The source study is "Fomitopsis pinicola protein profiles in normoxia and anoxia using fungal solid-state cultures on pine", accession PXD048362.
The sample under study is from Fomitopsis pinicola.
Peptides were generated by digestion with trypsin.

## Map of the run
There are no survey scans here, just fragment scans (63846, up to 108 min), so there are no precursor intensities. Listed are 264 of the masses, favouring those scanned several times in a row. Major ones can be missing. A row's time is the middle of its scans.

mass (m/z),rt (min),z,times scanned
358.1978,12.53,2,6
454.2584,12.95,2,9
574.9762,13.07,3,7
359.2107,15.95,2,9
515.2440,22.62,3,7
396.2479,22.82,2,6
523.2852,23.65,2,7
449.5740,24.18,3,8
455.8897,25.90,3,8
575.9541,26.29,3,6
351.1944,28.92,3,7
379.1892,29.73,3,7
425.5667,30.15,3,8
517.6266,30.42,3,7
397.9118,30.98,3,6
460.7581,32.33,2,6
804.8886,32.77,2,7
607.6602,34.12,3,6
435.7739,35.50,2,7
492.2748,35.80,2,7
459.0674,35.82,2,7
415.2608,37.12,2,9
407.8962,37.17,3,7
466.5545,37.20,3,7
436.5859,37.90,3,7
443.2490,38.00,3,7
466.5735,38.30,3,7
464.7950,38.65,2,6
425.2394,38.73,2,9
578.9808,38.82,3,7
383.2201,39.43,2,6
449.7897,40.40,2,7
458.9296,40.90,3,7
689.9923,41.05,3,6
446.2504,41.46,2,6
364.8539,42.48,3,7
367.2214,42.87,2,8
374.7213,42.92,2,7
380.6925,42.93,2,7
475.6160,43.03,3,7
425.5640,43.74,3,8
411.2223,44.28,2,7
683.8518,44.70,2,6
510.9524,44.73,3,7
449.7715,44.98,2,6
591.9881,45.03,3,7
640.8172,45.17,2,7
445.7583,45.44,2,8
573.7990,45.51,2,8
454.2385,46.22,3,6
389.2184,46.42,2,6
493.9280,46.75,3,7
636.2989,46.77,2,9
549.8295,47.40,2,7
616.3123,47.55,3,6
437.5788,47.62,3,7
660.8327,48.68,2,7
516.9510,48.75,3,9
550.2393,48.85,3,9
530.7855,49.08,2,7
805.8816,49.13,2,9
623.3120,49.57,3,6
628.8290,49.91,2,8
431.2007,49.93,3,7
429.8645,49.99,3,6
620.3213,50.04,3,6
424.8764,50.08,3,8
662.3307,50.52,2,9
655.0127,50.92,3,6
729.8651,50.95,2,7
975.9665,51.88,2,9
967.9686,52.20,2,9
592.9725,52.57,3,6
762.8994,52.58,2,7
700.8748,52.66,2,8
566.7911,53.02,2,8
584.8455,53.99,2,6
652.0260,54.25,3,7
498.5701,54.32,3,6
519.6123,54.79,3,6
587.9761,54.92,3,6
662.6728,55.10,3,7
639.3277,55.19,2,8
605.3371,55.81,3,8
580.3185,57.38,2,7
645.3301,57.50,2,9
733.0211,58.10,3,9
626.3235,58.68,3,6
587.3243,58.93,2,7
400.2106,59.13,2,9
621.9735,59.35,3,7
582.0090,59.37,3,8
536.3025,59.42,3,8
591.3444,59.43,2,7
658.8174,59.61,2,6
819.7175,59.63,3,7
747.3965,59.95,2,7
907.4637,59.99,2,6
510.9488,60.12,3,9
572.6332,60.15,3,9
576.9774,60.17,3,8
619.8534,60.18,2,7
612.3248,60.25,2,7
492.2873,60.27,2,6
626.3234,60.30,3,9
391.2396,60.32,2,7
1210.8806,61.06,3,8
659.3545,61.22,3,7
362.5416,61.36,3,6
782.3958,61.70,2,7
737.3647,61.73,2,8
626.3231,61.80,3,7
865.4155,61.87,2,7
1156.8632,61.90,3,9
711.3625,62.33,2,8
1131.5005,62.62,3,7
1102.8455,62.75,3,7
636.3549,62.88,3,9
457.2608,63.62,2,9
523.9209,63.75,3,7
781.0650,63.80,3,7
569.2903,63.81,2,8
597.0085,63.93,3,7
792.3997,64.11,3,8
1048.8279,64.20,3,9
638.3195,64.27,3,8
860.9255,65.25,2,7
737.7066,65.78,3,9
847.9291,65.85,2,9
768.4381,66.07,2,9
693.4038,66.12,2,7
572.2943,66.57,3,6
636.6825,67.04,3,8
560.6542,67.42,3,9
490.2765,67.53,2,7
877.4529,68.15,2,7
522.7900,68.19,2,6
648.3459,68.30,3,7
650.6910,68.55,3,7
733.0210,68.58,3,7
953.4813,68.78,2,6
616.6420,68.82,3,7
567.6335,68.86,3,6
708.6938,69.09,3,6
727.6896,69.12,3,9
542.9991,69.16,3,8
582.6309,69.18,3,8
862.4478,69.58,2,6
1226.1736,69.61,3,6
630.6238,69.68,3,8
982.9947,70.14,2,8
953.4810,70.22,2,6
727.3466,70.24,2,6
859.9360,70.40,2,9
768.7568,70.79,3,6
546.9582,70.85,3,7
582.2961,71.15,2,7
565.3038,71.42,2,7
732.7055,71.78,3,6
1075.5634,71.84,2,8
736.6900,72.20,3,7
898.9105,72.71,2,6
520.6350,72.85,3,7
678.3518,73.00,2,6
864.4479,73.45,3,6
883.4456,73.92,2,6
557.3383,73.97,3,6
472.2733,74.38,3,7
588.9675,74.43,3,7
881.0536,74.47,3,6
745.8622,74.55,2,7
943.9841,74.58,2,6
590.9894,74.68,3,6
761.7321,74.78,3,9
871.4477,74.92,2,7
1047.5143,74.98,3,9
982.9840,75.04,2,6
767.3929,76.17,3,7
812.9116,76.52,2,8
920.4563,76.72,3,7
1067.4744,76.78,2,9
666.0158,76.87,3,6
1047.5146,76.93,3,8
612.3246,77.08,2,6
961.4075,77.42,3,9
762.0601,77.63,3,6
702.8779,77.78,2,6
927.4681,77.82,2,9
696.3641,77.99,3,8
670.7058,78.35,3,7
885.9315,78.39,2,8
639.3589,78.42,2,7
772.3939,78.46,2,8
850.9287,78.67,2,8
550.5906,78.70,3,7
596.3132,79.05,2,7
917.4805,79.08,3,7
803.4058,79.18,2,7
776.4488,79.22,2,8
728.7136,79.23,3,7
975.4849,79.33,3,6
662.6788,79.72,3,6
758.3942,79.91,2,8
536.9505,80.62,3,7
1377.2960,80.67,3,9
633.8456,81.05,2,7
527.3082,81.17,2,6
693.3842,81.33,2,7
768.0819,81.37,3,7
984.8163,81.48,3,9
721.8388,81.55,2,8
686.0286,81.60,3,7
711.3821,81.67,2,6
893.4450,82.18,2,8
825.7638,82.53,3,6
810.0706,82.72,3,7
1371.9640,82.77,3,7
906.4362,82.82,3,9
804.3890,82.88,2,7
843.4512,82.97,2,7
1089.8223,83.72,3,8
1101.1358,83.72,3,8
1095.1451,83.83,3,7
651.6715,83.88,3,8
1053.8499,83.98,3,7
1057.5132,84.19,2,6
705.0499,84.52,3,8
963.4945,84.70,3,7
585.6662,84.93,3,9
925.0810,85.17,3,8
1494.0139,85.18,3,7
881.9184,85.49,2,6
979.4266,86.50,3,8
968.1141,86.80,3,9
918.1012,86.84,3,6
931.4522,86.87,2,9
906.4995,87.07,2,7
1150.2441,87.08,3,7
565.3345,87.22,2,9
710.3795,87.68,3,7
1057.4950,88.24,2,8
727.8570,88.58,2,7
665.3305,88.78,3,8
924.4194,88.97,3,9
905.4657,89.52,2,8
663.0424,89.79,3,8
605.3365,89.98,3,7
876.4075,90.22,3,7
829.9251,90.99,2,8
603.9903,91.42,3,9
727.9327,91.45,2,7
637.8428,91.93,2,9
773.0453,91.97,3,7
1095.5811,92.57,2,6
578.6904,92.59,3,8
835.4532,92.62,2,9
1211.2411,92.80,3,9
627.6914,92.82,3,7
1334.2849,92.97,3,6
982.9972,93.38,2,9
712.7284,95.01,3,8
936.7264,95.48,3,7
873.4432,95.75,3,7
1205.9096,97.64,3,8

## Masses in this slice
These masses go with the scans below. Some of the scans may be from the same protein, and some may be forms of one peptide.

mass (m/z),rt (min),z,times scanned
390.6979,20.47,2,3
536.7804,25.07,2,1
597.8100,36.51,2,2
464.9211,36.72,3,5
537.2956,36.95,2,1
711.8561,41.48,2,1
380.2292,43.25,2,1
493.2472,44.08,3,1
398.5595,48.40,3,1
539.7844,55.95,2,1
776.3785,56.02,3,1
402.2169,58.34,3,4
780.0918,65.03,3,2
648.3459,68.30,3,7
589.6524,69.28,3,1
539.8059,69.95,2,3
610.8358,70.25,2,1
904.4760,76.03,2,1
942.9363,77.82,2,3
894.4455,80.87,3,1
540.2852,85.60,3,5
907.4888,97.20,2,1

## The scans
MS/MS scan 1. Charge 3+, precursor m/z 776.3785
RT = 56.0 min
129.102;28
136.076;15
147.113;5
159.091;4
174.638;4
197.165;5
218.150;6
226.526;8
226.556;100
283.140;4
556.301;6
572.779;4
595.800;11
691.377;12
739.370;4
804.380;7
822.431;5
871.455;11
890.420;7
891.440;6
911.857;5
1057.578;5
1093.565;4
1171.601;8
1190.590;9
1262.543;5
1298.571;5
Labelled peaks: 147.113 y(1) +K, 218.150 y(2) +A, 890.420 y(8), 1262.543 y(11) +DEQ, 129.102 y(1)-H2O, 136.076 immonium Y
Peptide candidates:
#1 KISTLYDMLDEQDATNRDAK [0.60]

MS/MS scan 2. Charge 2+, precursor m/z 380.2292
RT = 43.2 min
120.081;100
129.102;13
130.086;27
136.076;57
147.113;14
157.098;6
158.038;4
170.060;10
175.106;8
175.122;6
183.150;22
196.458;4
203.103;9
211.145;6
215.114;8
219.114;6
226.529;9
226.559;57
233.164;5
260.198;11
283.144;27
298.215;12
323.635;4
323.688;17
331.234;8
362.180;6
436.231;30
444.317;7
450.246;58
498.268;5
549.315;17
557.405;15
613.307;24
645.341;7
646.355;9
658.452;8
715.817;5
Labelled peaks: 175.122 y(1) +R, 436.231 y(4) +GGF, 549.315 y(5) +I, 323.688 y(6)^2 +P, 211.145 b(2) +LP, 362.180 y(3)-NH3, 183.150 a(2), 120.081 immonium F
Peptide candidates:
#1 LPIGGFR [0.70]

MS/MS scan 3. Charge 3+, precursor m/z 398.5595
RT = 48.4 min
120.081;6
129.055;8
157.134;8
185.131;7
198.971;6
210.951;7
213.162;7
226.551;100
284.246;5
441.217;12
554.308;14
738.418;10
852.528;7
Labelled peaks: 441.217 y(3) +HER, 554.308 y(4) +L, 738.418 y(6) +AI
Peptide candidates:
#1 GGEVLAILHER [0.90]

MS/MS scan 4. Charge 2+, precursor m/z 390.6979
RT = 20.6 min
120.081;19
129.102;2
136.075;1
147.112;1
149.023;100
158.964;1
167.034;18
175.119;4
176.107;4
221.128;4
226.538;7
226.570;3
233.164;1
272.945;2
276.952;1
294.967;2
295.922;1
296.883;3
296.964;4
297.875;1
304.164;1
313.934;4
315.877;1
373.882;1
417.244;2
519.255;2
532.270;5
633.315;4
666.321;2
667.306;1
Labelled peaks: 147.112 y(1) +K, 532.270 y(5), 633.315 y(6) +T, 129.102 y(1)-H2O, 221.128 a(2), 120.081 immonium F
Peptide candidates:
#1 FTVNDGK [0.95]

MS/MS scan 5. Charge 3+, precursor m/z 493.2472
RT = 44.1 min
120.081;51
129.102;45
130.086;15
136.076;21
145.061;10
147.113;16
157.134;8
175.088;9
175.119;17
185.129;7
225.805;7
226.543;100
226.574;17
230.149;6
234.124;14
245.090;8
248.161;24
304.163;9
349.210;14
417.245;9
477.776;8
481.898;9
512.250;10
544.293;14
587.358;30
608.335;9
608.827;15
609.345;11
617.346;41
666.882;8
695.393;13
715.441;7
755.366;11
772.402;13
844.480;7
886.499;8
Labelled peaks: 175.119 y(1) +R, 304.163 y(2) +E, 417.245 y(3) +L, 587.358 y(5) +GL, 715.441 y(6) +K, 844.480 y(7) +E, 544.293 y(9)^2 +DQ, 477.776 y(8)-H2O^2, 245.090 b(2)-NH3, 234.124 a(2), 120.081 immonium F
Peptide candidates:
#1 NFEDQEKGLLER [0.99]

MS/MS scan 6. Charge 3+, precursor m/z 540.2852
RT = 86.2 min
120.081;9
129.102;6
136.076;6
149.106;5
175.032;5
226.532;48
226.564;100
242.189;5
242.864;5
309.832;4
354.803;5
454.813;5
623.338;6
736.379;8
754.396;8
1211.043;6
Labelled peaks: no ion series assigned
Peptide candidates: unassigned

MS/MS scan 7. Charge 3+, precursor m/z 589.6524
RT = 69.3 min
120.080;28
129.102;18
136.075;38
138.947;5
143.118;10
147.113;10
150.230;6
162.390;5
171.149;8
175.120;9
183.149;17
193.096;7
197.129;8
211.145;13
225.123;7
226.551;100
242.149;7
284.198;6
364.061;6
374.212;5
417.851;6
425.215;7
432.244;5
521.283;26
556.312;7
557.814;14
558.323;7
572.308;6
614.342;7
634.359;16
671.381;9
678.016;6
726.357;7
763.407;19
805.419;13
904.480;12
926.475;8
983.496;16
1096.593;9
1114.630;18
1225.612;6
Labelled peaks: 175.120 y(1) +R, 374.212 y(3) +QA, 521.283 y(4) +F, 634.359 y(5) +L, 763.407 y(6) +E, 926.475 y(7) +Y, 983.496 y(8) +G, 1096.593 y(9) +I, 671.381 b(6), 120.080 immonium F, 136.075 immonium Y
Peptide candidates:
#1 VSDKLQIGYELFQAR [0.99]

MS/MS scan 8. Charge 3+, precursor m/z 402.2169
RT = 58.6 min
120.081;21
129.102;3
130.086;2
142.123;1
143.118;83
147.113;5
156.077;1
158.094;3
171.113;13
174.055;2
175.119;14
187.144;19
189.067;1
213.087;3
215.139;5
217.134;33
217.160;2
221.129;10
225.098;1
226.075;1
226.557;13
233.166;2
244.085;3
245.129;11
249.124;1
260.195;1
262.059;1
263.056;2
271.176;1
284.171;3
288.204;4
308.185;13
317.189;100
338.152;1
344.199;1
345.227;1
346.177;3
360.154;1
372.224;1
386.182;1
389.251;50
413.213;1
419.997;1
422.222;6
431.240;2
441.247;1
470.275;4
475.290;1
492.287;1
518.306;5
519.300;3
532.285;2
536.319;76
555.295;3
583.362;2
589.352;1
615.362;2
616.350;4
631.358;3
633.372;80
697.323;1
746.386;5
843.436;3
Labelled peaks: 147.113 y(1) +K, 284.171 y(2) +H, 431.240 y(3) +F, 532.285 y(4) +T, 631.358 y(5) +V, 746.386 y(6) +D, 843.436 y(7) +P, 422.222 y(7)^2, 215.139 b(2) +TL, 129.102 y(1)-H2O, 130.086 y(1)-NH3, 413.213 y(7)-H2O^2, 344.199 b(3)-H2O, 441.247 b(4)-H2O, 187.144 a(2), 120.081 immonium F
Peptide candidates:
#1 TLFPDVTFHK [0.90]

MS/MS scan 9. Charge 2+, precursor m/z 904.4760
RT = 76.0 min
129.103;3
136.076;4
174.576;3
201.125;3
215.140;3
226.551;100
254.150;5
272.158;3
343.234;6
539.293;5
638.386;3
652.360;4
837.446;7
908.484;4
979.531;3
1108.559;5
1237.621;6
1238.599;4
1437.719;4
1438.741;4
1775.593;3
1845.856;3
Labelled peaks: 539.293 y(5), 652.360 y(6) +I, 837.446 y(8) +GQ, 908.484 y(9) +A, 979.531 y(10) +A, 1108.559 y(11) +E, 1237.621 y(12) +E, 1437.719 y(14) +SI, 215.140 b(2) +LT, 272.158 b(3) +G, 129.103 y(1)-H2O, 254.150 b(3)-H2O
Peptide candidates:
#1 LTGVSIEEAAGQISFTGK [0.99]

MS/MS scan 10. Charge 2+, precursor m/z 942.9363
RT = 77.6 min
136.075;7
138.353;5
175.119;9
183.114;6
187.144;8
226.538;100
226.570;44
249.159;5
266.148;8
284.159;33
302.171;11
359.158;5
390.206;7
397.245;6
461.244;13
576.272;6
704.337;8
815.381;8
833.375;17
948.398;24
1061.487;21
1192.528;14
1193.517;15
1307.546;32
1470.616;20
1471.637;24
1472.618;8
Labelled peaks: 175.119 y(1) +R, 390.206 y(3) +TN, 461.244 y(4) +A, 576.272 y(5) +D, 704.337 y(6) +Q, 833.375 y(7) +E, 948.398 y(8) +D, 1061.487 y(9) +L, 1192.528 y(10) +M, 1307.546 y(11) +D, 1470.616 y(12) +Y, 302.171 b(3) +IST, 183.114 b(2)-H2O, 284.159 b(3)-H2O, 397.245 b(4)-H2O, 136.075 immonium Y
Peptide candidates:
#1 ISTLYDMLDEQDATNR [0.99]

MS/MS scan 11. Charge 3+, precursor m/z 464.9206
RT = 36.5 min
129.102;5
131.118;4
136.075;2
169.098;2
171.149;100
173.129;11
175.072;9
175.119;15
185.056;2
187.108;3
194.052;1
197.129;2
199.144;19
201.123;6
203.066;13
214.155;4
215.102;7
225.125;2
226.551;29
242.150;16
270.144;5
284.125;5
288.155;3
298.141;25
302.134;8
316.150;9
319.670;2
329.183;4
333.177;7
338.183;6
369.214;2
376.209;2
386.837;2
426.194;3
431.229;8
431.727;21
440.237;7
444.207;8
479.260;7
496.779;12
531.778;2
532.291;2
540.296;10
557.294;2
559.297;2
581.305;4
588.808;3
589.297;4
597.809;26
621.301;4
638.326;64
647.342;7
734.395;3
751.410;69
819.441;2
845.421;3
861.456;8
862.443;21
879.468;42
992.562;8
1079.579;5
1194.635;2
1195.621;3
Labelled peaks: 175.119 y(1) +R, 338.183 y(2) +Y, 581.305 y(4) +DK, 638.326 y(5) +G, 319.670 y(5)^2, 751.410 y(6) +L, 376.209 y(6)^2, 879.468 y(7) +Q, 440.237 y(7)^2, 992.562 y(8) +L, 496.779 y(8)^2, 1079.579 y(9) +S, 540.296 y(9)^2, 597.809 y(10)^2 +D, 647.342 y(11)^2 +V, 199.144 b(2) +VV, 621.301 y(5)-NH3, 861.456 y(7)-H2O, 862.443 y(7)-NH3, 431.229 y(7)-H2O^2, 431.727 y(7)-NH3^2, 531.778 y(9)-NH3^2, 588.808 y(10)-H2O^2, 589.297 y(10)-NH3^2, 171.149 a(2), 173.129 int(SL-CO), 175.072 int(DS-CO), 185.056 int(DS-H2O), 187.108 int(VD-CO), 201.123 int(SL), 203.066 int(DS), 214.155 int(LQ-CO), 215.102 int(VD), 242.150 int(LQ), 284.125 int(VDS-H2O), 298.141 int(DSL-H2O), 302.134 int(VDS), 316.150 int(DSL), 329.183 int(SLQ), 444.207 int(DSLQ), 136.075 immonium Y
Peptide candidates:
#1 VVDSLQLGDKYR [0.99]

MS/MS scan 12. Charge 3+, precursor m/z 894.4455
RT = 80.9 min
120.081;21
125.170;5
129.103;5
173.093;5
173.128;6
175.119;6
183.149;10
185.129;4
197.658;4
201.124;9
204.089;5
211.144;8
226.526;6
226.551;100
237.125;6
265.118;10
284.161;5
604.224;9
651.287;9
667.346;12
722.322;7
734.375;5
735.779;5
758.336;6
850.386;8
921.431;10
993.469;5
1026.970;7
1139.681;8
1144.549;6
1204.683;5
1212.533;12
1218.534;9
Labelled peaks: 175.119 y(1) +R, 651.287 y(6), 722.322 y(7) +A, 850.386 y(8) +Q, 921.431 y(9) +A, 1212.533 y(12) +GSF, 201.124 b(2) +SI, 284.161 b(3)-H2O, 173.128 a(2), 120.081 immonium F
Peptide candidates:
#1 SITASPSQTDVIVVAGSFAQAGSTAC(cam)R [0.90]

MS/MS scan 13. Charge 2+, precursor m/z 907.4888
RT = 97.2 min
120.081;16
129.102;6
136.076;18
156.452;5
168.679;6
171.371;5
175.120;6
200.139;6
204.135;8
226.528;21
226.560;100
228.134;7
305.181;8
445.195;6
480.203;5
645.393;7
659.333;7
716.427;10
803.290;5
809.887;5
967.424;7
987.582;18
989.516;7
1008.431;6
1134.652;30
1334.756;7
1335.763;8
Labelled peaks: 204.135 y(2) +GK, 305.181 y(3) +T, 645.393 y(7), 716.427 y(8) +A, 987.582 y(11) +SAL, 1134.652 y(12) +F, 1334.756 y(14) +TV, 480.203 b(5), 129.102 y(1)-H2O, 228.134 int(GGL), 120.081 immonium F, 136.076 immonium Y, 1335.763 y(14) M+1
Peptide candidates:
#1 YGTGTTVFSALAGGLLTGK [0.90]

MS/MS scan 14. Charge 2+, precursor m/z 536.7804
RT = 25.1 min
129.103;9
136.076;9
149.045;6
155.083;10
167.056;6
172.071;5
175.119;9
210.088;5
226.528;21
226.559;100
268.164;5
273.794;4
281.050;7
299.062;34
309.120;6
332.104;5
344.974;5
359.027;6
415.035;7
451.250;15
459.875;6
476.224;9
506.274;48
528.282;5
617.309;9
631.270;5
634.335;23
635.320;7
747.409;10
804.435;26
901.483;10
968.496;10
Labelled peaks: 175.119 y(1) +R, 506.274 y(4) +PAY, 634.335 y(5) +Q, 747.409 y(6) +L, 804.435 y(7) +G, 901.483 y(8) +P, 451.250 y(8)^2, 172.071 b(2) +NG, 617.309 y(5)-NH3, 309.120 b(4)-NH3, 268.164 int(PGL), 136.076 immonium Y
Peptide candidates:
#1 NGPGLQPAYR [0.99]

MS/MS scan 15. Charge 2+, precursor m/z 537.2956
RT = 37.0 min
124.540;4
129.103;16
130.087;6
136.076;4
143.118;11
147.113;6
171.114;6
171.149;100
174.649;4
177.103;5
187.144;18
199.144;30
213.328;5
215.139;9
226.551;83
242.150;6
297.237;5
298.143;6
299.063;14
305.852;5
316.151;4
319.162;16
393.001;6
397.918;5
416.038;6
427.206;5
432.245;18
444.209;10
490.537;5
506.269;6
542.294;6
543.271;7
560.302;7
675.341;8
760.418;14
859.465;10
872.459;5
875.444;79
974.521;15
Relative to scan 11, this peptide measures about 319.16 Da lighter. Recurring here: scan 11's b(2). Moved by the same mass: scan 11's y(5) to 319.162 (y(3) here), y(6) to 432.245 (y(4) here), y(7) to 560.302 (y(5) here), y(9) to 760.418 (y(7) here).
Labelled peaks: 147.113 y(1) +K, 319.162 y(3) +GD, 432.245 y(4) +L, 560.302 y(5) +Q, 760.418 y(7) +SL, 875.444 y(8) +D, 974.521 y(9) +V, 199.144 b(2) +VV, 129.103 y(1)-H2O, 130.087 y(1)-NH3, 542.294 y(5)-H2O, 543.271 y(5)-NH3, 171.149 a(2), 143.118 int(LG-CO), 171.114 int(LG), 242.150 int(LQ), 316.151 int(DSL), 444.209 int(DSLQ)
Peptide candidates:
#1 VVDSLQLGDK [0.99]

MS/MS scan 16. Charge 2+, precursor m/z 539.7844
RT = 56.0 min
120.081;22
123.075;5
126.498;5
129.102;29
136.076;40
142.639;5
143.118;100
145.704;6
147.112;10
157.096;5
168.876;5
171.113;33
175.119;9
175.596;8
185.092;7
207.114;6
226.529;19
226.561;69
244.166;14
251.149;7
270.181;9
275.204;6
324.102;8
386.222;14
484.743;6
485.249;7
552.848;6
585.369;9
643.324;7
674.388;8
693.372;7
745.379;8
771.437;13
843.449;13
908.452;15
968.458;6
Labelled peaks: no ion series assigned
Peptide candidates: unidentified

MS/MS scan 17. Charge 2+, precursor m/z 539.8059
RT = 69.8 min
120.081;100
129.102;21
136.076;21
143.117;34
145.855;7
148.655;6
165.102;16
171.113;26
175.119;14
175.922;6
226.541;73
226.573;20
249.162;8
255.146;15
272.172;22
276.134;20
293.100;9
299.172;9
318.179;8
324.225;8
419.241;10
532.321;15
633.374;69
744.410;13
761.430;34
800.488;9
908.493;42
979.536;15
Labelled peaks: 175.119 y(1) +R, 272.172 y(2) +P, 419.241 y(3) +F, 532.321 y(4) +L, 633.374 y(5) +T, 761.430 y(6) +Q, 908.493 y(7) +F, 979.536 y(8) +A, 171.113 b(2) +VA, 318.179 b(3) +F, 255.146 y(2)-NH3, 744.410 y(6)-NH3, 143.117 a(2), 276.134 int(FQ), 120.081 immonium F
Peptide candidates:
#1 VAFQTLFPR [0.99]

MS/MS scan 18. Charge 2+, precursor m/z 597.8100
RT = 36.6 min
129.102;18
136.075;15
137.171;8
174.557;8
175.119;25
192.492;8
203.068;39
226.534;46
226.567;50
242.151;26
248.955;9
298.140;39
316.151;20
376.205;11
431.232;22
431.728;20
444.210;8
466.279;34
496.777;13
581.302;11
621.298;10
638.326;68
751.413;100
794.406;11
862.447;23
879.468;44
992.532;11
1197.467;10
Compared with scan 11, this peptide measures about 198.13 Da lighter. Recurring here: scan 11's y(1), y(4), y(5), y(6), y(6)^2, y(7) and y(8)^2.
Labelled peaks: 175.119 y(1) +R, 466.279 y(3) +KY, 581.302 y(4) +D, 638.326 y(5) +G, 751.413 y(6) +L, 376.205 y(6)^2, 879.468 y(7) +Q, 496.777 y(8)^2 +L, 203.068 b(2) +DS, 316.151 b(3) +L, 444.210 b(4) +Q, 621.298 y(5)-NH3, 862.447 y(7)-NH3, 431.232 y(7)-H2O^2, 431.728 y(7)-NH3^2, 298.140 b(3)-H2O, 242.151 int(LQ), 136.075 immonium Y
Peptide candidates:
#1 DSLQLGDKYR [0.99]

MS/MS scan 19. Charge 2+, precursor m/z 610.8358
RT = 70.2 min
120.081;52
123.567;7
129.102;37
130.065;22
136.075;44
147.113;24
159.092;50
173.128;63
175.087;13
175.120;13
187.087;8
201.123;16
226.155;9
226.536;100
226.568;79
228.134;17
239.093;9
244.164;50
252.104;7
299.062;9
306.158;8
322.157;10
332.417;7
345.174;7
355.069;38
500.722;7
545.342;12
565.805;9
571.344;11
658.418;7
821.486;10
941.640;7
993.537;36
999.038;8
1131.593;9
Labelled peaks: 175.120 y(1) +R, 545.342 y(5), 658.418 y(6) +L, 821.486 y(7) +Y, 993.537 y(9) +GD, 228.134 b(2) +VQ, 136.075 immonium Y
Peptide candidates:
#1 VQGDYLGSLLR [0.99]

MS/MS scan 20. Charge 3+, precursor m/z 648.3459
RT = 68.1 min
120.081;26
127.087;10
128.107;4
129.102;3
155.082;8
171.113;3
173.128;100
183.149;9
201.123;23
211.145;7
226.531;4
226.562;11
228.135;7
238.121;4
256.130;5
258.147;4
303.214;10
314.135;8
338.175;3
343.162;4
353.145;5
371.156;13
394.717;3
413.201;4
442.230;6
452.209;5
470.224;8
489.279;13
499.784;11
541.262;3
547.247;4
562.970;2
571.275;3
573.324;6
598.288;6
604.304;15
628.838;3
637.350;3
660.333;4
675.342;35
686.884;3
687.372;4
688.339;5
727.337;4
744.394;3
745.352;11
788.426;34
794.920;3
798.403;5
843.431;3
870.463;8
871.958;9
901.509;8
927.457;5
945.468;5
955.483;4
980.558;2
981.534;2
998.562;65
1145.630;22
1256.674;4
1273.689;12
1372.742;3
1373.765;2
Labelled peaks: 303.214 y(2) +RK, 489.279 y(4) +AD, 604.304 y(5) +D, 675.342 y(6) +A, 338.175 y(6)^2, 788.426 y(7) +I, 394.717 y(7)^2, 901.509 y(8) +I, 998.562 y(9) +P, 499.784 y(9)^2, 1145.630 y(10) +F, 573.324 y(10)^2, 1273.689 y(11) +Q, 637.350 y(11)^2, 686.884 y(12)^2 +V, 744.394 y(13)^2 +D, 794.920 y(14)^2 +T, 871.958 y(16)^2 +GP, 201.123 b(2) +TV, 258.147 b(3) +G, 571.275 b(6) +PTD, 798.403 b(8) +VQ, 945.468 b(9) +F, 129.102 y(1)-H2O, 980.558 y(9)-H2O, 981.534 y(9)-NH3, 1256.674 y(11)-NH3, 628.838 y(11)-NH3^2, 927.457 b(9)-H2O, 173.128 a(2), 127.087 int(GP-CO), 155.082 int(GP), 183.149 int(PI-CO), 211.145 int(PI), 228.135 int(VQ), 238.121 int(GPT-H2O), 256.130 int(GPT), 314.135 int(PTD), 343.162 int(DVQ), 371.156 int(GPTD), 413.201 int(PTDV), 541.262 int(PTDVQ), 120.081 immonium F
Peptide candidates:
#1 TVGPTDVQFPIIADADRK [0.99]

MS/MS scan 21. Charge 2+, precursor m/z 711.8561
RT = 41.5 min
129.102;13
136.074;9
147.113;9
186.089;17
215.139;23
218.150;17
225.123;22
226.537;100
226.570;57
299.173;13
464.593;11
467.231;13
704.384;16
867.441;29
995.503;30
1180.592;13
Labelled peaks: 147.113 y(1) +K, 218.150 y(2) +A, 704.384 y(7), 867.441 y(8) +Y, 995.503 y(10) +GA, 1180.592 y(12) +GQ, 129.102 y(1)-H2O, 225.123 b(2)-H2O, 467.231 b(5)-H2O, 215.139 a(2), 186.089 int(GQ), 299.173 int(LGQ), 136.074 immonium Y
Peptide candidates:
#1 ELGQGAYGC(cam)VVAAK [0.90]

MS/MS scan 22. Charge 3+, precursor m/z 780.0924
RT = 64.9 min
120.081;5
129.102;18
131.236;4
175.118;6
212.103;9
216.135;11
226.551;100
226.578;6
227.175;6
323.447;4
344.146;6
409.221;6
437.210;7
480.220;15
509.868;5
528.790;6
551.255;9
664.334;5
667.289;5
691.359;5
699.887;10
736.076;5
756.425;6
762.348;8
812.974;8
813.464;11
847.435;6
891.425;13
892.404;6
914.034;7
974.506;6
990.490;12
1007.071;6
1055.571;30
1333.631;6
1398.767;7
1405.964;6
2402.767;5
Labelled peaks: 1055.571 y(9), 1398.767 y(13), 699.887 y(13)^2, 756.425 y(14)^2 +L, 812.974 y(15)^2 +I, 1007.071 y(19)^2, 212.103 b(2) +NP, 129.102 y(1)-H2O, 974.506 b(19)-NH3^2
Peptide candidates:
#1 NPNTSTVILGASKPEQIVDNLK [0.90]

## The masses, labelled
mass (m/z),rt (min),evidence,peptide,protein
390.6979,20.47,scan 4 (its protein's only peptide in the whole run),FTVNDGK,Uncharacterized protein (S8E9E6) (rests on one peptide)
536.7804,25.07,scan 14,NGPGLQPAYR,Glycosyltransferase family 1 protein (S8EGV9)
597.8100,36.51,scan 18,DSLQLGDKYR,Thioredoxin domain-containing protein (S8DRG3)
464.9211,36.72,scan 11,VVDSLQLGDKYR,Thioredoxin domain-containing protein (S8DRG3)
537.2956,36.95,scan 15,VVDSLQLGDK,Thioredoxin domain-containing protein (S8DRG3)
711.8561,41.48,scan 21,ELGQGAYGC(cam)VVAAK,Protein kinase domain-containing protein (S8E5T7)
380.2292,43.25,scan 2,LPIGGFR (uncertain),"HECT-type E3 ubiquitin transferase (S8FNX7), if the peptide is right"
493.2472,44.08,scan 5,NFEDQEKGLLER,Glycosyltransferase family 1 protein (S8EGV9)
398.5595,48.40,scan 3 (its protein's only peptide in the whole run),GGEVLAILHER,Spindle pole body component (S8E124) (rests on one peptide)
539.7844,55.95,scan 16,no label,-
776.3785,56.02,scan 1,KISTLYDMLDEQDATNRDAK (uncertain),"Thioredoxin domain-containing protein (S8DRG3), if the peptide is right"
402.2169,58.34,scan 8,TLFPDVTFHK,Thioredoxin domain-containing protein (S8DRG3)
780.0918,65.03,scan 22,NPNTSTVILGASKPEQIVDNLK,NADP-dependent oxidoreductase domain-containing protein (S8E9J9)
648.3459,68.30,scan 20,TVGPTDVQFPIIADADRK,Thioredoxin domain-containing protein (S8DRG3)
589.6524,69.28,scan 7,VSDKLQIGYELFQAR,Glycosyltransferase family 1 protein (S8EGV9)
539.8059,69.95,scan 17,VAFQTLFPR,Protein kinase domain-containing protein (S8E5T7)
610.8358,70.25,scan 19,VQGDYLGSLLR,HECT-type E3 ubiquitin transferase (S8FNX7)
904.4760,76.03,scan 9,LTGVSIEEAAGQISFTGK,Glycosyltransferase family 1 protein (S8EGV9)
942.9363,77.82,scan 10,ISTLYDMLDEQDATNR,Thioredoxin domain-containing protein (S8DRG3)
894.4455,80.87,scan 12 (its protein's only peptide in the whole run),SITASPSQTDVIVVAGSFAQAGSTAC(cam)R,SH3 domain-containing protein (S8E974) (rests on one peptide)
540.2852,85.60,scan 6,no label,-
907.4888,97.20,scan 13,YGTGTTVFSALAGGLLTGK,NADP-dependent oxidoreductase domain-containing protein (S8E9J9)

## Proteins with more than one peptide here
- Scans 5, 7, 9 and 14: 4 peptides of Glycosyltransferase family 1 protein (FOMPIDRAFT_82561, S8EGV9, Fomitopsis schrenkii). These scans cover residues 26-37, 150-167 and 394-418 of its 498 residues.
- Scans 8, 10, 11, 15, 18 and 20: 6 peptides of Thioredoxin domain-containing protein (FOMPIDRAFT_1025585, S8DRG3, Fomitopsis schrenkii). These scans cover residues 93-126, 167-178 and 204-213 of its 224 residues. Scan 1 may belong here too.
- Scans 13 and 22: 2 peptides of NADP-dependent oxidoreductase domain-containing protein (FOMPIDRAFT_124742, S8E9J9, Fomitopsis schrenkii). These scans cover residues 210-228 and 292-313 of its 356 residues.
- Scans 17 and 21: 2 peptides of Protein kinase domain-containing protein (FOMPIDRAFT_1024553, S8E5T7, Fomitopsis schrenkii). These scans cover residues 24-37 and 280-288 of its 438 residues.